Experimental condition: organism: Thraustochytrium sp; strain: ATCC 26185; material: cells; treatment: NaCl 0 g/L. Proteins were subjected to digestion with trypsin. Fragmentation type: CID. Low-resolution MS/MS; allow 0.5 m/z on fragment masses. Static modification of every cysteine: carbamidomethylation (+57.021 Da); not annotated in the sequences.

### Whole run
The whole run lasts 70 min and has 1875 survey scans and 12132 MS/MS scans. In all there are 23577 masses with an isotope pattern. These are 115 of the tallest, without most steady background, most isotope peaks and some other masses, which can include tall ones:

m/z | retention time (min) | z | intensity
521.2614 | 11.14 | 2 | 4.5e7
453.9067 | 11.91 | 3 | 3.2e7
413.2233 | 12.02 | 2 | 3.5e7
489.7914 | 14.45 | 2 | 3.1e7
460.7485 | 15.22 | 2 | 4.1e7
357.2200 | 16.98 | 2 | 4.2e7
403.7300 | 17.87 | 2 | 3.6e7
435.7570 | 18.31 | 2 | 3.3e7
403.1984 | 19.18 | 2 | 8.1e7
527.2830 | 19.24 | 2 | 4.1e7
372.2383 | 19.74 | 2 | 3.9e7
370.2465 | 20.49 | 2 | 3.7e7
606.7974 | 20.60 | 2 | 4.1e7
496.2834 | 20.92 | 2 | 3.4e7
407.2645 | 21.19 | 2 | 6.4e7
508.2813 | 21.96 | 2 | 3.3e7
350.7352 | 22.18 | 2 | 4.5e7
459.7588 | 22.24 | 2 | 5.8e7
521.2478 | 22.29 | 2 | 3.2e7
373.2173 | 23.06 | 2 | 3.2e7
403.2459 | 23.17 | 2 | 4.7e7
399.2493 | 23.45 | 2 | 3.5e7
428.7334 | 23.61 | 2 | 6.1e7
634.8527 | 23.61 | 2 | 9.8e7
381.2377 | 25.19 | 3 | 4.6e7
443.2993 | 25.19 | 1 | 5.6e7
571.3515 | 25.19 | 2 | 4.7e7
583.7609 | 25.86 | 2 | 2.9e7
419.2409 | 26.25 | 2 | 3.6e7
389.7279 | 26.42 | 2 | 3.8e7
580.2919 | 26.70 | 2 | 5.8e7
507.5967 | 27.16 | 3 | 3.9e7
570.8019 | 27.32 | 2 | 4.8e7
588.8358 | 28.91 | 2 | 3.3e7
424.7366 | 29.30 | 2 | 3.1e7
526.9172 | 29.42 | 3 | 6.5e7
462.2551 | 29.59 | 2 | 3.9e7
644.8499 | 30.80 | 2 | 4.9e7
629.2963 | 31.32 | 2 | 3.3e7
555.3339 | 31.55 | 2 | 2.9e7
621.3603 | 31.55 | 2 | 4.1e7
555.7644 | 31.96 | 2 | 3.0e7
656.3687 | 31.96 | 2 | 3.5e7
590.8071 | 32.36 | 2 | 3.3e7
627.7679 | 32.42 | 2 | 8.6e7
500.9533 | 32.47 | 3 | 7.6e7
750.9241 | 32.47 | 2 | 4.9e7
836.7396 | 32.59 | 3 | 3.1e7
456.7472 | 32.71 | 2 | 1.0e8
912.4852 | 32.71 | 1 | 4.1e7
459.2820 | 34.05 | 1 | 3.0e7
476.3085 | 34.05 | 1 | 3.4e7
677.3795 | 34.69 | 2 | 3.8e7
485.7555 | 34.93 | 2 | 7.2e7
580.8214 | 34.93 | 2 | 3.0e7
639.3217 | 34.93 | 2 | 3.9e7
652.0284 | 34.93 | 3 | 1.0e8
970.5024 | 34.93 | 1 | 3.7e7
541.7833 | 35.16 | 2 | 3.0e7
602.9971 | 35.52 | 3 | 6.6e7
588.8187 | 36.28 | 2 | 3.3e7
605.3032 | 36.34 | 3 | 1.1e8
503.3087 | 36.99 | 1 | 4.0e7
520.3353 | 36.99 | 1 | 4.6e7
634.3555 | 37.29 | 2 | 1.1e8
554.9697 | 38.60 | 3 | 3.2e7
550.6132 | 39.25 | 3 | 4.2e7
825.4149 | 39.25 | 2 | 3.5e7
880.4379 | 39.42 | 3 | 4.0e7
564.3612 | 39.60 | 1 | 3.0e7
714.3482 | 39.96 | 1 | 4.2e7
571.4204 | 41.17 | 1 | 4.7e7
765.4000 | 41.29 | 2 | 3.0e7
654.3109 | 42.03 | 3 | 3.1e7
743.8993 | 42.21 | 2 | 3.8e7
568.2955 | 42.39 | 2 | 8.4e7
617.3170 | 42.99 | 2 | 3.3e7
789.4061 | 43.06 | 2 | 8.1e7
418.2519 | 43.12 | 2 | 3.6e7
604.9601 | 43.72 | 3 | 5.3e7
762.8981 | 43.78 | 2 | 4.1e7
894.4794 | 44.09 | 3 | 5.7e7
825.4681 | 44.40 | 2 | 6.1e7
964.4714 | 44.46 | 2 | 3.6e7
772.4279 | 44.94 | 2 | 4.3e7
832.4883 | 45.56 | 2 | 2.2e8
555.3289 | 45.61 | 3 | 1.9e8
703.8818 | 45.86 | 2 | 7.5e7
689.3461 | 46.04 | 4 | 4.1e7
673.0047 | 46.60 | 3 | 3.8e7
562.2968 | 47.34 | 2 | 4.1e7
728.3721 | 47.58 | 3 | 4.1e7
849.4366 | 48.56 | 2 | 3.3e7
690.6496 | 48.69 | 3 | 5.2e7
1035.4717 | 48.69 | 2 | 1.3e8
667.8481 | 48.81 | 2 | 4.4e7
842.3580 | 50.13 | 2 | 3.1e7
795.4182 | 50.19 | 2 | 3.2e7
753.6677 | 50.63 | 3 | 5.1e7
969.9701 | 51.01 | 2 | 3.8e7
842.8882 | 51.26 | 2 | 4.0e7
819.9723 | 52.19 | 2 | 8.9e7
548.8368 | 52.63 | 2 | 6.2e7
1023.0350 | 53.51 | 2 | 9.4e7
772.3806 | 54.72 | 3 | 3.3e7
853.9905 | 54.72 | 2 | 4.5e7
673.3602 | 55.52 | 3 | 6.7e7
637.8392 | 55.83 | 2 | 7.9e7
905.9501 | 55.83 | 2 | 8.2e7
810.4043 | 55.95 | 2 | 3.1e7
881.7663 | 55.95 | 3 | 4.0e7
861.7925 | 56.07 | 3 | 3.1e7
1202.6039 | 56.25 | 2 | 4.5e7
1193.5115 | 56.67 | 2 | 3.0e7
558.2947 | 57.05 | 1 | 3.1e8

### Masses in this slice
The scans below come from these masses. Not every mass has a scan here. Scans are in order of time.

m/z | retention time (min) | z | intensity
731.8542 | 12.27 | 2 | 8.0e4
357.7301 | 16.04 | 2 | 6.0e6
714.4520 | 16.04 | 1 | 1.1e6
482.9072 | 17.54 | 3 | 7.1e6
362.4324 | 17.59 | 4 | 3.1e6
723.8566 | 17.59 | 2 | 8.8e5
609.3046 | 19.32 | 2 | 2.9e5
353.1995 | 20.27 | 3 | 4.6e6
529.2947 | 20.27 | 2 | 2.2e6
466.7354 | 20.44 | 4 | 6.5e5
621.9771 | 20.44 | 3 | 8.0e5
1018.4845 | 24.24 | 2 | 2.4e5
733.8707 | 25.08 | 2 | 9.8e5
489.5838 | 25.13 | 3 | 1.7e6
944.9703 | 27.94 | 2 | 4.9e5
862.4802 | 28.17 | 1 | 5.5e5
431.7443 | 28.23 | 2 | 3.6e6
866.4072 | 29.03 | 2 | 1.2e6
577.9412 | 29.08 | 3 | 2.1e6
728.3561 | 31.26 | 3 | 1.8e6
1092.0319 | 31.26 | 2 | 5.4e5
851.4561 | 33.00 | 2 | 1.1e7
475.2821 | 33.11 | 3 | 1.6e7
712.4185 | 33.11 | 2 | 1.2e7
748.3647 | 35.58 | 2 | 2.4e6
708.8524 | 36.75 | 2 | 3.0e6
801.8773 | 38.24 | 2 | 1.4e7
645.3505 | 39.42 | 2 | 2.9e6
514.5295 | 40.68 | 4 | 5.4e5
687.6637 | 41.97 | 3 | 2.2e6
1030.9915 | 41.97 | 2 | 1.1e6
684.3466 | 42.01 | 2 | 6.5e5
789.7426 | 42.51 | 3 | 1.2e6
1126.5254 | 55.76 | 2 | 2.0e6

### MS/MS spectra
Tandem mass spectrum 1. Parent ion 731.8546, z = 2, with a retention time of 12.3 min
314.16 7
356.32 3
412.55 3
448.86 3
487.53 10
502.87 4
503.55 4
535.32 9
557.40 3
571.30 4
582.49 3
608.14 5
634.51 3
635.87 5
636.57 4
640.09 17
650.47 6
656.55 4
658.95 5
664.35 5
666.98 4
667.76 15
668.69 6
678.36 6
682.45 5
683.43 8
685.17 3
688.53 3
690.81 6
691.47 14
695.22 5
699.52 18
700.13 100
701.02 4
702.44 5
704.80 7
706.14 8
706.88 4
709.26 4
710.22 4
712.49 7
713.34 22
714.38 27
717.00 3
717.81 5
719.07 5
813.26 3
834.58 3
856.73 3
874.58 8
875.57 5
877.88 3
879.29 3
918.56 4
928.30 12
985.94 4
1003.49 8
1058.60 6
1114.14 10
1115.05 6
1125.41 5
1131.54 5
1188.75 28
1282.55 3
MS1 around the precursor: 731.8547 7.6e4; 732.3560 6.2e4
Matches:
- SPM[+15.9949]QEHSDFLKK (prob. 99%)
Fragment assignments: 314.16 b3-H2O, 535.32 y4, 571.30 b5-H2O, 640.09 y10^2, 650.47 y5, 709.26 b6-NH3, 813.26 b7, 874.58 y7, 875.57 y7 13C, 928.30 b8, 1003.49 y8, 1131.54 y9, 1188.75 b10

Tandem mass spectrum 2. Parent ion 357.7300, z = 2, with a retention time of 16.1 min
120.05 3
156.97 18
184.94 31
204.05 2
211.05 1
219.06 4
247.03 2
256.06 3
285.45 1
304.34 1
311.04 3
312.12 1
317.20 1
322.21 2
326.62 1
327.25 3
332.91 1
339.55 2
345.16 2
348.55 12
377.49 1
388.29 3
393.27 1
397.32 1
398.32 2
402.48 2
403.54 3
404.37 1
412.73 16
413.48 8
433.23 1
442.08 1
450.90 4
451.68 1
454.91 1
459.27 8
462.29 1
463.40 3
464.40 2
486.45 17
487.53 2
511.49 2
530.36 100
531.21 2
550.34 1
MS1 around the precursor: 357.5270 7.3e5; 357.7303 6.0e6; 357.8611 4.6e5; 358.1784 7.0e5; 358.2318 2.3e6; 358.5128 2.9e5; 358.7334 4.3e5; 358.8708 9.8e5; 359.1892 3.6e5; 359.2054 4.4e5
Matches:
- ALAAALGK (prob. 99%)
Fragment assignments: 156.97 a2, 184.94 b2, 256.06 b3, 322.21 y7^2, 327.25 b4, 348.55 prec-H2O^2, 388.29 y4, 459.27 y5, 511.49 b6, 530.36 y6, 531.21 y6 13C

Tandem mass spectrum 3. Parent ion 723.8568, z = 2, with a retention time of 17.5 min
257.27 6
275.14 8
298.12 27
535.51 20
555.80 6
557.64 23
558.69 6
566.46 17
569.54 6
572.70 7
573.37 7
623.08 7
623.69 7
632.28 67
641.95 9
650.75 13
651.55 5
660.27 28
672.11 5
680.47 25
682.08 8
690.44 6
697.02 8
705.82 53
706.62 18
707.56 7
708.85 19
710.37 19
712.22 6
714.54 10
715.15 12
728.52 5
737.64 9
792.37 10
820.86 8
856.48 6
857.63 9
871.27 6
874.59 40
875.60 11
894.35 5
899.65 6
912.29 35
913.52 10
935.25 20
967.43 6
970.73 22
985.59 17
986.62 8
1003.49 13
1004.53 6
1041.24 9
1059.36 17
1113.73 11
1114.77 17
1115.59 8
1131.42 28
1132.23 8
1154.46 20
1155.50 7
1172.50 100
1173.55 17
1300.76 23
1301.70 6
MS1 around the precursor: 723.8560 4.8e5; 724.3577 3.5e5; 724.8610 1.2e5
Relative to scan 1, this peptide measures about 16.00 Da lighter. Recurring here: scan 1's y4, y7, y8 and y9. Shifted by that mass, divided by the ion's charge: that scan's b8 to 912.29, b10 to 1172.50, y10^2 to 632.28.
Matches:
- SPMQEHSDFLKK (prob. 99%)
Fragment assignments: 257.27 y2-H2O, 275.14 y2, 298.12 b3-H2O, 535.51 y4, 566.46 y9^2, 573.37 b5, 632.28 y10^2, 680.47 y11^2, 710.37 b6, 715.15 prec-H2O^2, 737.64 y6, 856.48 y7-H2O, 874.59 y7, 875.60 y7 13C, 894.35 b8-H2O, 912.29 b8, 985.59 y8-H2O, 986.62 y8-H2O 13C, 1003.49 y8, 1004.53 y8 13C, 1059.36 b9, 1131.42 y9, 1132.23 y9 13C, 1154.46 b10-H2O, 1172.50 b10, 1173.55 b10 13C, 1300.76 b11, 1301.70 b11 13C

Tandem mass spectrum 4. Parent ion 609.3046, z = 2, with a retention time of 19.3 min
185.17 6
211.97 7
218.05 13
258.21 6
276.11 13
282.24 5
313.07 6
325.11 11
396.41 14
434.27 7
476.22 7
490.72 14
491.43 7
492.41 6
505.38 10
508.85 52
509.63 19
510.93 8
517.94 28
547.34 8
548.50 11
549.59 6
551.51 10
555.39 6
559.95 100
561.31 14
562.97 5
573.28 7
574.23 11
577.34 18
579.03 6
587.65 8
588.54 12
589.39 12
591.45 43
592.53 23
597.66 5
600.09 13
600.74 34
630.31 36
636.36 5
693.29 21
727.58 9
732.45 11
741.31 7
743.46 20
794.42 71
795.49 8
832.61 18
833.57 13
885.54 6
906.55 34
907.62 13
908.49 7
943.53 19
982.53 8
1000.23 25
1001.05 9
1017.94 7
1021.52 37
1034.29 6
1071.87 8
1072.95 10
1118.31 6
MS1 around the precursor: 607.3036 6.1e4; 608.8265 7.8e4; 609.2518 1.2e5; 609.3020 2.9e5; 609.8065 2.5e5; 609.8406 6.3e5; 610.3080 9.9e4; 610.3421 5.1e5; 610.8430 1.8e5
Matches:
- VPNLTSDGTDAK (prob. 99%)
Fragment assignments: 218.05 y2, 396.41 a4, 434.27 y4, 491.43 y5, 559.95 y11^2, 600.74 prec-H2O^2, 693.29 y7, 727.58 b7, 794.42 y8, 795.49 y8 13C, 885.54 b9, 982.53 b10-H2O, 1000.23 b10, 1001.05 b10 13C, 1021.52 y10

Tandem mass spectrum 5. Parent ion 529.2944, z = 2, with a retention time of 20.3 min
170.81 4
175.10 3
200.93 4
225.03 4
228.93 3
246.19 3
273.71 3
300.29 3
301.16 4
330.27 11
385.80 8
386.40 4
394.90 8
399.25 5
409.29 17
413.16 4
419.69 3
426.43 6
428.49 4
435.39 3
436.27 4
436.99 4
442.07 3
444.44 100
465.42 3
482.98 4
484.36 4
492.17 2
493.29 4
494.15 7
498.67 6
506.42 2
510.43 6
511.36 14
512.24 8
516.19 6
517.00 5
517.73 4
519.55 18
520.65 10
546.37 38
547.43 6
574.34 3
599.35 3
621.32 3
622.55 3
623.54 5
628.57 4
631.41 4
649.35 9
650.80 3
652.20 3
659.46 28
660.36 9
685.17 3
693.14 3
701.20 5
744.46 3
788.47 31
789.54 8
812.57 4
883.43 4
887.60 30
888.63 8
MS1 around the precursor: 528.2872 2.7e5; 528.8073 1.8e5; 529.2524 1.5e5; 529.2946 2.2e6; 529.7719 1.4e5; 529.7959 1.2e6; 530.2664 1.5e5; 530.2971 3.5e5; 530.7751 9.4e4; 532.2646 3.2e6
Matches:
- AVVELHYAR (prob. 99%)
Fragment assignments: 175.10 y1, 246.19 y2, 330.27 y5^2, 394.90 y6^2, 399.25 b4, 409.29 y3, 444.44 y7^2, 546.37 y4, 547.43 y4 13C, 631.41 b6-H2O, 649.35 b6, 659.46 y5, 660.36 y5 13C, 788.47 y6, 789.54 y6 13C, 812.57 b7, 883.43 b8, 887.60 y7, 888.63 y7 13C

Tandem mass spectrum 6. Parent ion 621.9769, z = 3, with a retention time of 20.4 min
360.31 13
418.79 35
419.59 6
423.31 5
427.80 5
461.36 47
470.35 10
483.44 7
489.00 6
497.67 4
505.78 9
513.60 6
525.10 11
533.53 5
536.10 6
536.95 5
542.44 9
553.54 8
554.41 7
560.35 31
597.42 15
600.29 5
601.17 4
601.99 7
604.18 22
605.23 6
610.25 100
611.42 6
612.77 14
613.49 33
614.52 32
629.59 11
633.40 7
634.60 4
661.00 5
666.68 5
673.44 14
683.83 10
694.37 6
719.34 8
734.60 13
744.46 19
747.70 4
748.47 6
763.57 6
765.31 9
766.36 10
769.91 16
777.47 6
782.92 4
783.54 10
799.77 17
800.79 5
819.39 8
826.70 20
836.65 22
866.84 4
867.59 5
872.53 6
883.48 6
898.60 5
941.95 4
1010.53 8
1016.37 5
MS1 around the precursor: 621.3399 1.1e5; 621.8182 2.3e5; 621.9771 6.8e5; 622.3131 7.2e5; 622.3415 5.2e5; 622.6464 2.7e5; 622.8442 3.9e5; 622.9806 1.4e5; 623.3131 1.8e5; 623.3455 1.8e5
Matches:
- EHCATLSAGTPGVLHGTR (prob. 95%)
Fragment assignments: 418.79 y8^2, 470.35 y4, 683.83 y14^2, 719.34 y15^2, 766.36 b15^2, 799.77 y16^2, 836.65 y8

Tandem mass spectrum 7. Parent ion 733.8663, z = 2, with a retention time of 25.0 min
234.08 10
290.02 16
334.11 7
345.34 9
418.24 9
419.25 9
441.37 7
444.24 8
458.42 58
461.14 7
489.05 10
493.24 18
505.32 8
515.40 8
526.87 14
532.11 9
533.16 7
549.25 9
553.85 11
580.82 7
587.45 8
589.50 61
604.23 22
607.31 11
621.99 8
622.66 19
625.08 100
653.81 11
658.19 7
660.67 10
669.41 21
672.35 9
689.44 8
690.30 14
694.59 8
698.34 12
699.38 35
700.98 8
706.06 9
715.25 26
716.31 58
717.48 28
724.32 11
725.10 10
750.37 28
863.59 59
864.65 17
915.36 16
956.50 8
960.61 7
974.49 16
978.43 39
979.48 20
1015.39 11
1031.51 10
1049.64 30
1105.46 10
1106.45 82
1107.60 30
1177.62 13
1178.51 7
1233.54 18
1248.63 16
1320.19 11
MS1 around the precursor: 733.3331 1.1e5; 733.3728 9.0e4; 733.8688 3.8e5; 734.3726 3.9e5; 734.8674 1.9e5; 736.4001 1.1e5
Matches:
- AFAAGADIKEMQSK (prob. 99%)
Fragment assignments: 234.08 y2, 290.02 b3, 418.24 b5, 461.14 a6, 489.05 b6, 493.24 y4, 589.50 y11^2, 604.23 b7, 625.08 y12^2, 698.34 y13^2, 699.38 b8-H2O, 750.37 y6, 863.59 y7, 864.65 y7 13C, 956.50 b10-H2O, 960.61 y8-H2O, 974.49 b10, 978.43 y8, 979.48 y8 13C, 1031.51 y9-H2O, 1049.64 y9, 1105.46 b11, 1106.45 y10, 1107.60 y10 13C, 1177.62 y11, 1178.51 y11 13C, 1233.54 b12, 1248.63 y12

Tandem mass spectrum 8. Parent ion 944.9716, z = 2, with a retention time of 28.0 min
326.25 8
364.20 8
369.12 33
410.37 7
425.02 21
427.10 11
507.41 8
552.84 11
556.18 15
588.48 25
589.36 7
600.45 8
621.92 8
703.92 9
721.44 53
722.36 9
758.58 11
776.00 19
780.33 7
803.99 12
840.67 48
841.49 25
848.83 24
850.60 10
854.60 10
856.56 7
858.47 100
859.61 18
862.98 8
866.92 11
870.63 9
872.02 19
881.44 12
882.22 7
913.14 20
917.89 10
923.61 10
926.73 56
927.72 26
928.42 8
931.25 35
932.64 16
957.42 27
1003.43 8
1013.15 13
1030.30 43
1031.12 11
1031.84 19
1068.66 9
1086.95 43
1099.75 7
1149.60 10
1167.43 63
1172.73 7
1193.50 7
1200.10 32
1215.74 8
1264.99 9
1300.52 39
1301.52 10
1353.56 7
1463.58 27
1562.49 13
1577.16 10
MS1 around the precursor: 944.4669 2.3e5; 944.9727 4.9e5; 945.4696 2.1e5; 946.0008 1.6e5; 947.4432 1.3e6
Matches:
- TSHVYTLEVHPDNTFK as its M+1 isotope (prob. 99%)
Fragment assignments: 326.25 b3, 425.02 b4, 600.45 y10^2, 721.44 y6, 722.36 y6 13C, 850.60 y14^2, 858.47 y7, 859.61 y7 13C, 931.25 b8, 957.42 y8, 1030.30 b9, 1031.12 b9 13C, 1149.60 b10-H2O, 1167.43 b10, 1300.52 y11, 1301.52 y11 13C, 1463.58 y12, 1562.49 y13

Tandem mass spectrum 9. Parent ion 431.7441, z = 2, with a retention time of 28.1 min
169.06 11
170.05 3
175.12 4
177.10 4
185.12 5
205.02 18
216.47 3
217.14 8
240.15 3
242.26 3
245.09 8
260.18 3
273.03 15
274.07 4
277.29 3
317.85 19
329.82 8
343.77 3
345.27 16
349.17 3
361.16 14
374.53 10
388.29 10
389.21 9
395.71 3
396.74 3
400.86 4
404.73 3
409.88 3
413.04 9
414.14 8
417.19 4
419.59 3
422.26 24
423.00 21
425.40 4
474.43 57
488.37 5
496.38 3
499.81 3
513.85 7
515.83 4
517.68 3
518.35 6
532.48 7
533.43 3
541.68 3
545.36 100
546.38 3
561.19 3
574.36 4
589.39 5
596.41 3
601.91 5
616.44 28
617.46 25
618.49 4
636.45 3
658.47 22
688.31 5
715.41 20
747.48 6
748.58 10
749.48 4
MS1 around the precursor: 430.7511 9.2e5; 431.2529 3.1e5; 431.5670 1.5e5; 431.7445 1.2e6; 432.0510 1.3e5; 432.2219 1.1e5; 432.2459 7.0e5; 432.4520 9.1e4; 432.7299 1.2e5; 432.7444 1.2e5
Matches:
- FGLAEAVR (prob. 99%)
Fragment assignments: 175.12 y1, 177.10 a2, 205.02 b2, 329.82 y6^2, 345.27 y3, 423.00 prec-H2O^2, 474.43 y4, 518.35 b5, 545.36 y5, 546.38 y5 13C, 589.39 b6, 658.47 y6, 688.31 b7, 715.41 y7

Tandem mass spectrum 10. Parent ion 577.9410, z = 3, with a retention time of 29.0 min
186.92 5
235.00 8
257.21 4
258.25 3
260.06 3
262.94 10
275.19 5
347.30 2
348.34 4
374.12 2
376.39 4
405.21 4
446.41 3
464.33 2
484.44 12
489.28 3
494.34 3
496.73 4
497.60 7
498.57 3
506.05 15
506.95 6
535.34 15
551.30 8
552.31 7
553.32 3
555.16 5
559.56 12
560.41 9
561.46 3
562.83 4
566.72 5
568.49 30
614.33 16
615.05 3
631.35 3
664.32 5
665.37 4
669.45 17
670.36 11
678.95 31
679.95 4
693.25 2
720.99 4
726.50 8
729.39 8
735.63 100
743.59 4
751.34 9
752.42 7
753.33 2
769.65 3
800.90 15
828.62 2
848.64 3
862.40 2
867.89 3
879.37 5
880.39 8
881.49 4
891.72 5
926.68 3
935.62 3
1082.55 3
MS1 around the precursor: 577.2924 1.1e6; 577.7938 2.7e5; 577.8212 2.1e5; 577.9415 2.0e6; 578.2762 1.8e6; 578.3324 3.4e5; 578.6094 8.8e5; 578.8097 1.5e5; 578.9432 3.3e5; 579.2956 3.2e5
Matches:
- MMIESGASGVHLEDQK (prob. 99%)
Fragment assignments: 235.00 a2, 262.94 b2, 275.19 y2, 614.33 y12^2 or y5-H2O, 631.35 b6-H2O, 678.95 y13^2, 726.50 y14-H2O^2, 729.39 b14^2, 735.63 y14^2, 751.34 y6-H2O, 800.90 y15^2

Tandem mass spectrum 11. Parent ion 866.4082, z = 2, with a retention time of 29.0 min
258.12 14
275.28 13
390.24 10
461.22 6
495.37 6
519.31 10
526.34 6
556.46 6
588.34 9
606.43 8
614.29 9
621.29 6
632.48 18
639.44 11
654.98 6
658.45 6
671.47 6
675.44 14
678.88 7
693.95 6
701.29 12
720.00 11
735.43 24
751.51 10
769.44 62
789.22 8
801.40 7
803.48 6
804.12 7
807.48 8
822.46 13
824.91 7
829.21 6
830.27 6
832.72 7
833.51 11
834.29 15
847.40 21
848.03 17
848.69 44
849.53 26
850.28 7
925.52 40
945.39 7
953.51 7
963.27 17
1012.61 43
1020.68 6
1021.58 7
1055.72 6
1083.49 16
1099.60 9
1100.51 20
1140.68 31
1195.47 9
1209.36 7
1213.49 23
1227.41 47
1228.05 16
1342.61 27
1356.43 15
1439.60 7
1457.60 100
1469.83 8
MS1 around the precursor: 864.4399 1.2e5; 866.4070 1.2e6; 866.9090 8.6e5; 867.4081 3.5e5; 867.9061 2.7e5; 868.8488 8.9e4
Same neutral mass as scan 10, at another charge and at about the same time. Recurring here: that scan's y2, y13^2 and y14^2.
Matches:
- MMIESGASGVHLEDQK (prob. 99%)
Fragment assignments: 258.12 y2-NH3, 275.28 y2, 390.24 y3, 519.31 y4, 614.29 y5-H2O or y12^2, 621.29 a6, 632.48 y5, 678.88 y13^2, 735.43 y14^2, 751.51 y6-H2O, 769.44 y6, 789.22 b8-H2O, 807.48 b8, 925.52 y8, 945.39 b10-H2O, 963.27 b10, 1012.61 y9, 1083.49 y10, 1100.51 b11, 1140.68 y11, 1195.47 b12-H2O, 1213.49 b12, 1227.41 y12, 1342.61 b13, 1356.43 y13, 1439.60 b14-H2O, 1457.60 b14, 1469.83 y14

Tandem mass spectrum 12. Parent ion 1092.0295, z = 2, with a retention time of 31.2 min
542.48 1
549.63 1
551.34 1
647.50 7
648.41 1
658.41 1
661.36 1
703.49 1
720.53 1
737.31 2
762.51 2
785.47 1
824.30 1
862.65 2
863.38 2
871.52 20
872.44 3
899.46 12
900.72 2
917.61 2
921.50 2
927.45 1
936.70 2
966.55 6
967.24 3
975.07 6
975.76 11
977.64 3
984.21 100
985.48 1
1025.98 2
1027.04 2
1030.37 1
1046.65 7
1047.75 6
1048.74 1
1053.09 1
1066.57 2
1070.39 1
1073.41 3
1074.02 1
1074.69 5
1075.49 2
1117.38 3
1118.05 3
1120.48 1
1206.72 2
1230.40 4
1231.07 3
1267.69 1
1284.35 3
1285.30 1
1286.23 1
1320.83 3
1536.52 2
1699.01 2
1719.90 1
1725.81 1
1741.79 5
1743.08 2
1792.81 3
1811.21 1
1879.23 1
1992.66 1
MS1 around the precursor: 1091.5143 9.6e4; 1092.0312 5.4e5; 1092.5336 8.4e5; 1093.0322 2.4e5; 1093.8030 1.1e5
Matches:
- TDPQPNNSVIAFHDNSSAIR (prob. 90%)
Fragment assignments: 647.50 y6, 648.41 y6 13C, 762.51 y7, 862.65 y16-H2O^2, 871.52 y16^2, 899.46 y8, 975.07 y18-H2O^2, 984.21 y18^2, 1046.65 y9, 1047.75 y9 13C, 1066.57 b10, 1117.38 y10, 1741.79 y16

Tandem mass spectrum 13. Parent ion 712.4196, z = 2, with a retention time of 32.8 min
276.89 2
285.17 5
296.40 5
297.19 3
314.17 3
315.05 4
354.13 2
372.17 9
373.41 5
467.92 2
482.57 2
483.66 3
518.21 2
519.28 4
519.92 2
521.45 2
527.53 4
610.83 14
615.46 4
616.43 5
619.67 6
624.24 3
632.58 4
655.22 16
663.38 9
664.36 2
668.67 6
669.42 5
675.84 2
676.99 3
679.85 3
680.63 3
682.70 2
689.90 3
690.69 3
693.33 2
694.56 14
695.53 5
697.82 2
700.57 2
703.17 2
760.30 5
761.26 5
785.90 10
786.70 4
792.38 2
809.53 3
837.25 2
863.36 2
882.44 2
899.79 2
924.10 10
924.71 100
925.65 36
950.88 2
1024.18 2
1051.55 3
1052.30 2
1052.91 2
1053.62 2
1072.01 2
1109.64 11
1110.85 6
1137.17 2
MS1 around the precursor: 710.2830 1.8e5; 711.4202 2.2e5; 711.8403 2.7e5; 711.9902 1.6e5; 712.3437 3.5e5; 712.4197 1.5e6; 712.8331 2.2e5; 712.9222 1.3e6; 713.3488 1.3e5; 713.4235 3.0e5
Matches:
- DAQGKPLVLEVVR (prob. 99%)
Fragment assignments: 315.05 b3, 354.13 b4-H2O, 372.17 b4, 610.83 y11-H2O^2 or y11-NH3^2, 615.46 y5, 655.22 y12^2, 693.33 b7-NH3, 792.38 b8-NH3, 924.71 y8, 925.65 y8 13C, 1051.55 b10, 1109.64 y10

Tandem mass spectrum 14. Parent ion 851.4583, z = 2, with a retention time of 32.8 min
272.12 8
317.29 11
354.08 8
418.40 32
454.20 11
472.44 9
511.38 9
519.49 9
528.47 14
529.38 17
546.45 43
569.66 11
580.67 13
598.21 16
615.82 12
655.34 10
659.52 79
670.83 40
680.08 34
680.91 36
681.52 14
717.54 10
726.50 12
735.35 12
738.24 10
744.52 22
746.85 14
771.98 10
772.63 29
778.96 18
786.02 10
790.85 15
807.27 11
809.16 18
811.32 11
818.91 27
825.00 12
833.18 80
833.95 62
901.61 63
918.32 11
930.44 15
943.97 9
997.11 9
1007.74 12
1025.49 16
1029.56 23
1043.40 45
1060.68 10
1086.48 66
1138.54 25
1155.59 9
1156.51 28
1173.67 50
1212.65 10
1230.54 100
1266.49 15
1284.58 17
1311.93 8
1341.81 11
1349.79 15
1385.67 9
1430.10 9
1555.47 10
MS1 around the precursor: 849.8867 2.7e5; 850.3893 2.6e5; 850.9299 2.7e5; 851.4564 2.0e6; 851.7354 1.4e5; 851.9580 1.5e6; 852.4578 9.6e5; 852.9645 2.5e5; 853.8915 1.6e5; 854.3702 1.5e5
Matches:
- LTEQGSGQEILQTGIK (prob. 99%)
Fragment assignments: 317.29 y3, 418.40 y4, 454.20 b4-H2O, 472.44 b4, 511.38 b5-H2O, 529.38 b5 or y5-NH3, 546.45 y5, 598.21 b6-H2O, 615.82 y12^2, 655.34 b7-H2O, 659.52 y6, 680.08 y13^2, 744.52 y14^2, 772.63 y7, 901.61 y8, 930.44 b9, 1025.49 b10-H2O, 1029.56 y9, 1043.40 b10, 1086.48 y10, 1138.54 b11-H2O, 1155.59 y11-H2O, 1156.51 b11, 1173.67 y11, 1212.65 y12-H2O, 1230.54 y12, 1284.58 b12, 1341.81 y13-NH3, 1385.67 b13

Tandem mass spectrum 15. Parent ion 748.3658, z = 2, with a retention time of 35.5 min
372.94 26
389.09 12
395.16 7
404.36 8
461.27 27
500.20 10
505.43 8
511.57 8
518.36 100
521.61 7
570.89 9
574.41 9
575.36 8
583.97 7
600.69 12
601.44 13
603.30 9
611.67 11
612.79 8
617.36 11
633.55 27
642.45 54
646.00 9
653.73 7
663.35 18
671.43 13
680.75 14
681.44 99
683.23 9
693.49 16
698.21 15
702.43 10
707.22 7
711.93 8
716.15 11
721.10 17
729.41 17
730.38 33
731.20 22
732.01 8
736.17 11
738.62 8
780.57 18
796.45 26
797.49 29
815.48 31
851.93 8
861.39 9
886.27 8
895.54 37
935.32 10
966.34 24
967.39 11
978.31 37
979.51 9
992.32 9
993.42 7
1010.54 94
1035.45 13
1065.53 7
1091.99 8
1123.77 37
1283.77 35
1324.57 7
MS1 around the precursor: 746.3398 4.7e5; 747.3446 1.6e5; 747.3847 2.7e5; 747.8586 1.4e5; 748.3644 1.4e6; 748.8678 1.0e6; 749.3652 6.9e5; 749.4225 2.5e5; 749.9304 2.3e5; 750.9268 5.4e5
Matches:
- IVCIDDVYGGTQR (prob. 99%)
Fragment assignments: 404.36 y3, 461.27 y4, 518.36 y5, 601.44 b5, 642.45 y11^2, 663.35 y6-H2O, 681.44 y6, 780.57 y7, 797.49 b7-H2O, 815.48 b7, 895.54 y8, 978.31 b8, 979.51 b8 13C, 1010.54 y9, 1035.45 b9, 1123.77 y10, 1283.77 y11

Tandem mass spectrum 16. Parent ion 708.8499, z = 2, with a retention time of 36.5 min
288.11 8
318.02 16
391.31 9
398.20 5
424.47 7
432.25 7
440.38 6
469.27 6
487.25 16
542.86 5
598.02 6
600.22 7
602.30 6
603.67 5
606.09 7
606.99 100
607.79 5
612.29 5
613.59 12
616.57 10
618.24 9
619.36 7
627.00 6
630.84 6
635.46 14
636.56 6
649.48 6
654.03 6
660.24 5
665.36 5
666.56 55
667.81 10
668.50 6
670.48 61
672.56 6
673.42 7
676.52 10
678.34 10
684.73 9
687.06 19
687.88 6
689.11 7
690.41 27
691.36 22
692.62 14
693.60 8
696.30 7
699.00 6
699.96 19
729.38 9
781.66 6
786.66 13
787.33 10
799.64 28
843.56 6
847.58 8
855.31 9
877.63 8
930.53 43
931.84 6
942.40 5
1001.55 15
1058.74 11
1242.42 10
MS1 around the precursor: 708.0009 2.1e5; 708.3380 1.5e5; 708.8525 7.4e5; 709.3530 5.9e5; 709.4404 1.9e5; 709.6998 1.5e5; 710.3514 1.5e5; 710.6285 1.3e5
Matches:
- FGPGGAMEGPEVIR (prob. 99%)
Fragment assignments: 288.11 y2, 391.31 y7-H2O^2, 398.20 b5-H2O, 469.27 b6-H2O, 487.25 b6, 600.22 b7-H2O, 606.99 y12^2, 613.59 y5, 618.24 b7, 635.46 y13^2, 670.48 y6, 699.96 prec-H2O^2, 729.38 b8-H2O, 799.64 y7, 930.53 y8, 1001.55 y9, 1058.74 y10, 1242.42 b13

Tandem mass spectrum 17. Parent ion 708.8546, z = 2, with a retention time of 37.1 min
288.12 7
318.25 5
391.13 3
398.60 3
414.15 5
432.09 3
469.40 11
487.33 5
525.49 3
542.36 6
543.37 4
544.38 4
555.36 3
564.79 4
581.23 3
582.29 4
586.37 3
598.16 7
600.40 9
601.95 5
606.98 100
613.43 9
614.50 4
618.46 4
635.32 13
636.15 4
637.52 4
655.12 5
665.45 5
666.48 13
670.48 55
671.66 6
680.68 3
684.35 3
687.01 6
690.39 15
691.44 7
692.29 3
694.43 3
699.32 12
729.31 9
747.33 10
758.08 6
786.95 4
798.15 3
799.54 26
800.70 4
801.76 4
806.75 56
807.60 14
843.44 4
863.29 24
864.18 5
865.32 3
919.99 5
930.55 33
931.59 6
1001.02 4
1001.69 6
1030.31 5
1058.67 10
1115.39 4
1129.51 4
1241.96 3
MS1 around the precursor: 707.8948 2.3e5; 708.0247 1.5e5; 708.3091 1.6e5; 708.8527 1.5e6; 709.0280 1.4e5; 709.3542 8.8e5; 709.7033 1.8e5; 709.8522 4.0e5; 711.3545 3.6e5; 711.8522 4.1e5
The same precursor as scan 16. Shared peaks include scan 16's y5, y6, y7, y8, y9, y10, y12^2 and y13^2.
Matches:
- FGPGGAMEGPEVIR (prob. 99%)
Fragment assignments: 469.40 b6-H2O, 487.33 b6, 600.40 b7-H2O, 606.98 y12^2, 613.43 y5, 614.50 y5 13C, 618.46 b7, 635.32 y13^2, 670.48 y6, 671.66 y6 13C, 729.31 b8-H2O, 747.33 b8, 799.54 y7, 800.70 y7 13C, 930.55 y8, 931.59 y8 13C, 1001.69 y9, 1058.67 y10, 1129.51 b12

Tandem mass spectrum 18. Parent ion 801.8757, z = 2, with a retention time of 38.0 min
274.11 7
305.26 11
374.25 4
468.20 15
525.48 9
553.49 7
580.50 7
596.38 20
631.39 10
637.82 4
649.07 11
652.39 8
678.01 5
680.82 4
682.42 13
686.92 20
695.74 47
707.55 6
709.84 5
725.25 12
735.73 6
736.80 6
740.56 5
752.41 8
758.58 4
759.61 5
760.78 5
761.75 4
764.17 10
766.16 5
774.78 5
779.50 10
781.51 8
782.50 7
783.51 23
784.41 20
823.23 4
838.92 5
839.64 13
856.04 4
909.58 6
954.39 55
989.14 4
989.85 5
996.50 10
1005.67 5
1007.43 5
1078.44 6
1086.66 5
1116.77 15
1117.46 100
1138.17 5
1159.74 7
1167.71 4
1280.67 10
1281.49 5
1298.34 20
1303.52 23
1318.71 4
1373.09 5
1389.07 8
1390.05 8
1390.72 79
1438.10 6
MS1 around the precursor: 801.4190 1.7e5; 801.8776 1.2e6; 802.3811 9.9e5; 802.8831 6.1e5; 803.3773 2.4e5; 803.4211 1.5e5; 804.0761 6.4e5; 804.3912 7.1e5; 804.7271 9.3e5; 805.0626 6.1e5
Matches:
- VISWYDNEAGYSAK (prob. 99%)
Fragment assignments: 305.26 y3, 468.20 y4 or b4-H2O, 525.48 y5, 596.38 y6, 631.39 b5-H2O, 649.07 b5, 652.39 y11^2, 686.92 y12-H2O^2, 695.74 y12^2, 725.25 y7, 752.41 y13^2, 764.17 b6, 839.64 y8, 954.39 y9, 1007.43 b8, 1078.44 b9, 1117.46 y10, 1280.67 b11-H2O, 1298.34 b11, 1303.52 y11, 1390.72 y12

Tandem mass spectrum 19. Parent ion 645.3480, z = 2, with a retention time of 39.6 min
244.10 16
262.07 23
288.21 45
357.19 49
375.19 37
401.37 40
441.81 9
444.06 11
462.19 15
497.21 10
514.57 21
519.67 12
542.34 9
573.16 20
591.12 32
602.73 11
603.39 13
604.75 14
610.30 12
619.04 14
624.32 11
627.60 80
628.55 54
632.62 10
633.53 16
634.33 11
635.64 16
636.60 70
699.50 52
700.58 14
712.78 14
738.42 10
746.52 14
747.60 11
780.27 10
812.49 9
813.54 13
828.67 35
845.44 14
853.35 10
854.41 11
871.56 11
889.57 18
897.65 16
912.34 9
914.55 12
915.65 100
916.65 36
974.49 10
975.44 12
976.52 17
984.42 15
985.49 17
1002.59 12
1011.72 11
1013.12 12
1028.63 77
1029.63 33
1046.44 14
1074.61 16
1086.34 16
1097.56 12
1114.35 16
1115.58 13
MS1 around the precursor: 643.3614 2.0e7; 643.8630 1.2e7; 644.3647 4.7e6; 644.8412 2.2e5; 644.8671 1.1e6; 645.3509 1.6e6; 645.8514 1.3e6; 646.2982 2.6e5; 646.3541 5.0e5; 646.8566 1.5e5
Matches:
- CTLSEANLILR (prob. 99%)
Fragment assignments: 244.10 b2-H2O, 262.07 b2, 288.21 y2, 357.19 b3-H2O, 375.19 b3, 401.37 y3, 462.19 b4, 514.57 y4, 591.12 b5, 636.60 prec-H2O^2, 699.50 y6, 700.58 y6 13C, 828.67 y7, 889.57 b8, 915.65 y8, 916.65 y8 13C, 985.49 b9-NH3, 1002.59 b9, 1028.63 y9, 1029.63 y9 13C, 1097.56 b10-H2O

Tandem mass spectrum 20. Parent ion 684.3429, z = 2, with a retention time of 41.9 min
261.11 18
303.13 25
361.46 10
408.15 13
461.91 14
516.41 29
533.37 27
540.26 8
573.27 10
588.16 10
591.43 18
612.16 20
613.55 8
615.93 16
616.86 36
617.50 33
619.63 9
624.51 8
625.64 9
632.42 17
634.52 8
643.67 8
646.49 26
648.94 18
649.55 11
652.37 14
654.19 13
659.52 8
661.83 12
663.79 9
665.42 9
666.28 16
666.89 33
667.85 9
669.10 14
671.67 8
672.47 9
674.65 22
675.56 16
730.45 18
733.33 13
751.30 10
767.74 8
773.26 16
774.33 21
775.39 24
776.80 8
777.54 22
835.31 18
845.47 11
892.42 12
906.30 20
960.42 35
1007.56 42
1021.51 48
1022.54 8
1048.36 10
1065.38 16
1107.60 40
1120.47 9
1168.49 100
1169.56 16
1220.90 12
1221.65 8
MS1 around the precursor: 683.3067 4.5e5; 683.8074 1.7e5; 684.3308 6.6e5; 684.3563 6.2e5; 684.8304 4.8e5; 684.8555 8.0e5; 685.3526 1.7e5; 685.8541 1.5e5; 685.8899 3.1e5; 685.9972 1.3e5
Matches:
- AKFDEMIGDLTK (prob. 90%)
Fragment assignments: 361.46 y3, 516.41 y5-NH3, 533.37 y5, 573.27 b5-H2O, 591.43 b5, 646.49 y6, 648.94 y11^2, 777.54 y7, 835.31 b7, 892.42 b8, 1007.56 b9, 1021.51 y9, 1022.54 y9 13C, 1120.47 b10, 1168.49 y10, 1169.56 y10 13C

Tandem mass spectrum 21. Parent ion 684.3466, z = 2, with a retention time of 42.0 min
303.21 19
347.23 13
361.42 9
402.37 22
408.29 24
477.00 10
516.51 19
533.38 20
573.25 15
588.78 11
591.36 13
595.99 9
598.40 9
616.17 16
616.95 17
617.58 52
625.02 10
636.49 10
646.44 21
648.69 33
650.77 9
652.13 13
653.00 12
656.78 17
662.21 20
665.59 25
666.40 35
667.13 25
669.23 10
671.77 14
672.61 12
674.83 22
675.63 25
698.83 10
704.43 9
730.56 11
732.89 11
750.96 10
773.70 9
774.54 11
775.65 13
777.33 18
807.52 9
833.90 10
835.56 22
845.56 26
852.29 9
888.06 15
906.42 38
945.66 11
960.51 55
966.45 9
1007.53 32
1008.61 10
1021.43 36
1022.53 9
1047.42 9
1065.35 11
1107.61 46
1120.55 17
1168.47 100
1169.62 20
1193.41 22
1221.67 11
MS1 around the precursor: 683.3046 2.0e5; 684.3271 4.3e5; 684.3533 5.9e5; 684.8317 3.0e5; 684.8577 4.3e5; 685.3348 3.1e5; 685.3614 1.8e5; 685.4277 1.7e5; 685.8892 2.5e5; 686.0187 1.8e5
Same precursor as scan 20 and at about the same time. Shared peaks include scan 20's b10, y3, y5, y6, y7, y9, y10 and y11^2.
Matches:
- AKFDEMIGDLTK (prob. 99%)
Fragment assignments: 347.23 b3, 361.42 y3, 533.38 y5, 573.25 b5-H2O, 591.36 b5, 646.44 y6, 648.69 y11^2, 675.63 prec-H2O^2, 777.33 y7, 835.56 b7, 906.42 y8, 1007.53 b9, 1008.61 b9 13C, 1021.43 y9, 1022.53 y9 13C, 1120.55 b10, 1168.47 y10, 1169.62 y10 13C, 1221.67 b11

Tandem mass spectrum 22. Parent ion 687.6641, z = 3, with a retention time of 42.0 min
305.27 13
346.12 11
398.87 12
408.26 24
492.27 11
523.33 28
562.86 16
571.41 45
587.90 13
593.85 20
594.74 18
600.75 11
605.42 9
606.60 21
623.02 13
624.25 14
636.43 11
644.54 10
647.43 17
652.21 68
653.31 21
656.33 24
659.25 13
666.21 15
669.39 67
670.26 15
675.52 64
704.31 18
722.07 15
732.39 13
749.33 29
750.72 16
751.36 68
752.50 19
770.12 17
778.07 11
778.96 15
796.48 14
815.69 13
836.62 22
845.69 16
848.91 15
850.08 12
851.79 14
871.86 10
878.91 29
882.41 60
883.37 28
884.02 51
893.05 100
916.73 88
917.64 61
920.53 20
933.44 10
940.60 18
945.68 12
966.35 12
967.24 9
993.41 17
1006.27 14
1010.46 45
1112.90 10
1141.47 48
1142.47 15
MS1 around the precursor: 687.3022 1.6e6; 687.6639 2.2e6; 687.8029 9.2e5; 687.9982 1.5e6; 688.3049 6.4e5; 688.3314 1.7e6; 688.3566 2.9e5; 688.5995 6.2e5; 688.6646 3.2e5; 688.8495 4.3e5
Matches:
- YLLEKDMIDGSCMTVTGK (prob. 99%)
Fragment assignments: 305.27 y3, 398.87 y7^2, 636.43 y6, 647.43 b5, 778.96 b13^2, 796.48 y7, 836.62 y15^2, 878.91 b15^2, 893.05 y16^2

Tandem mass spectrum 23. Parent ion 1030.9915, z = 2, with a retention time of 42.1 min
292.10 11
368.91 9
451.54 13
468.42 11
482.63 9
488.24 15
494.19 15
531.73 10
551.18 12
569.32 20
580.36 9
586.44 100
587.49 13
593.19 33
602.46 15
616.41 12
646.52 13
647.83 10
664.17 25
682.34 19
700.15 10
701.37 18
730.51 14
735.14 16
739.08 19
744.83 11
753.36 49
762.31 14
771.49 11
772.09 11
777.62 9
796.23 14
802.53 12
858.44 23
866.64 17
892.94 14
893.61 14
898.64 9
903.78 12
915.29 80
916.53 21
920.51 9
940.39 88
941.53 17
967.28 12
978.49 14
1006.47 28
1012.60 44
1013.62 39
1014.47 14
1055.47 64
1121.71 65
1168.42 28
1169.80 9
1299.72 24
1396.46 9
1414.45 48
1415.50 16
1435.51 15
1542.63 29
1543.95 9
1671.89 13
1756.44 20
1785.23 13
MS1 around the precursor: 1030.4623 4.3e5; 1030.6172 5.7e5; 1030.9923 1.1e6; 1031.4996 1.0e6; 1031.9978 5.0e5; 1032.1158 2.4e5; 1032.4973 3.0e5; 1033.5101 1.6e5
Matches:
- YLLEKDMIDGSCMTVTGK (prob. 99%)
Fragment assignments: 488.24 y5-NH3, 762.31 b6, 772.09 y14^2, 796.23 y7, 892.94 y16^2, 940.39 y9, 941.53 y9 13C, 978.49 a8, 1006.47 b8, 1055.47 y10, 1121.71 b9, 1168.42 y11, 1299.72 y12, 1396.46 y13-H2O, 1414.45 y13, 1415.50 y13 13C, 1542.63 y14, 1671.89 y15

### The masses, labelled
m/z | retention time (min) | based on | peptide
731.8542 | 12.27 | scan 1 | SPM[+15.9949]QEHSDFLKK
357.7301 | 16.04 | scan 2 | ALAAALGK
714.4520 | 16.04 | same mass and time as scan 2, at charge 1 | ALAAALGK
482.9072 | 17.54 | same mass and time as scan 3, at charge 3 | SPMQEHSDFLKK
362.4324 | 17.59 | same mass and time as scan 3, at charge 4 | SPMQEHSDFLKK
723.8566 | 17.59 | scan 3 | SPMQEHSDFLKK
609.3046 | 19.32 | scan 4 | VPNLTSDGTDAK
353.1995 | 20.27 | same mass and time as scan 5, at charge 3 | AVVELHYAR
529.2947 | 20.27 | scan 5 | AVVELHYAR
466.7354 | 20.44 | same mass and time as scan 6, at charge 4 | EHCATLSAGTPGVLHGTR
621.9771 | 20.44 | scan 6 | EHCATLSAGTPGVLHGTR
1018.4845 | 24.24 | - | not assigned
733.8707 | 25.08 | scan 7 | AFAAGADIKEMQSK
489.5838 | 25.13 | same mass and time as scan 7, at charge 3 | AFAAGADIKEMQSK
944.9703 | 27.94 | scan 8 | TSHVYTLEVHPDNTFK as its M+1 isotope
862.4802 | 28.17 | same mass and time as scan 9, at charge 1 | FGLAEAVR
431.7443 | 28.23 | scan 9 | FGLAEAVR
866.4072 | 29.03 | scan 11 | MMIESGASGVHLEDQK
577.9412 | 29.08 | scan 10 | MMIESGASGVHLEDQK
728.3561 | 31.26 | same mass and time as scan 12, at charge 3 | TDPQPNNSVIAFHDNSSAIR
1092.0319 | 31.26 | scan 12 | TDPQPNNSVIAFHDNSSAIR
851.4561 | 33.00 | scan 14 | LTEQGSGQEILQTGIK
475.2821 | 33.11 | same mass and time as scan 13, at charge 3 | DAQGKPLVLEVVR
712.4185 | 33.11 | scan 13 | DAQGKPLVLEVVR
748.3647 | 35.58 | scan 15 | IVCIDDVYGGTQR
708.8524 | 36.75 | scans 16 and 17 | FGPGGAMEGPEVIR
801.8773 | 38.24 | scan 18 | VISWYDNEAGYSAK
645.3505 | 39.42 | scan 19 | CTLSEANLILR
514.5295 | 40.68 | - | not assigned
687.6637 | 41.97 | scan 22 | YLLEKDMIDGSCMTVTGK
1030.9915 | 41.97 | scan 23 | YLLEKDMIDGSCMTVTGK
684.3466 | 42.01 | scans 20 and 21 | AKFDEMIGDLTK
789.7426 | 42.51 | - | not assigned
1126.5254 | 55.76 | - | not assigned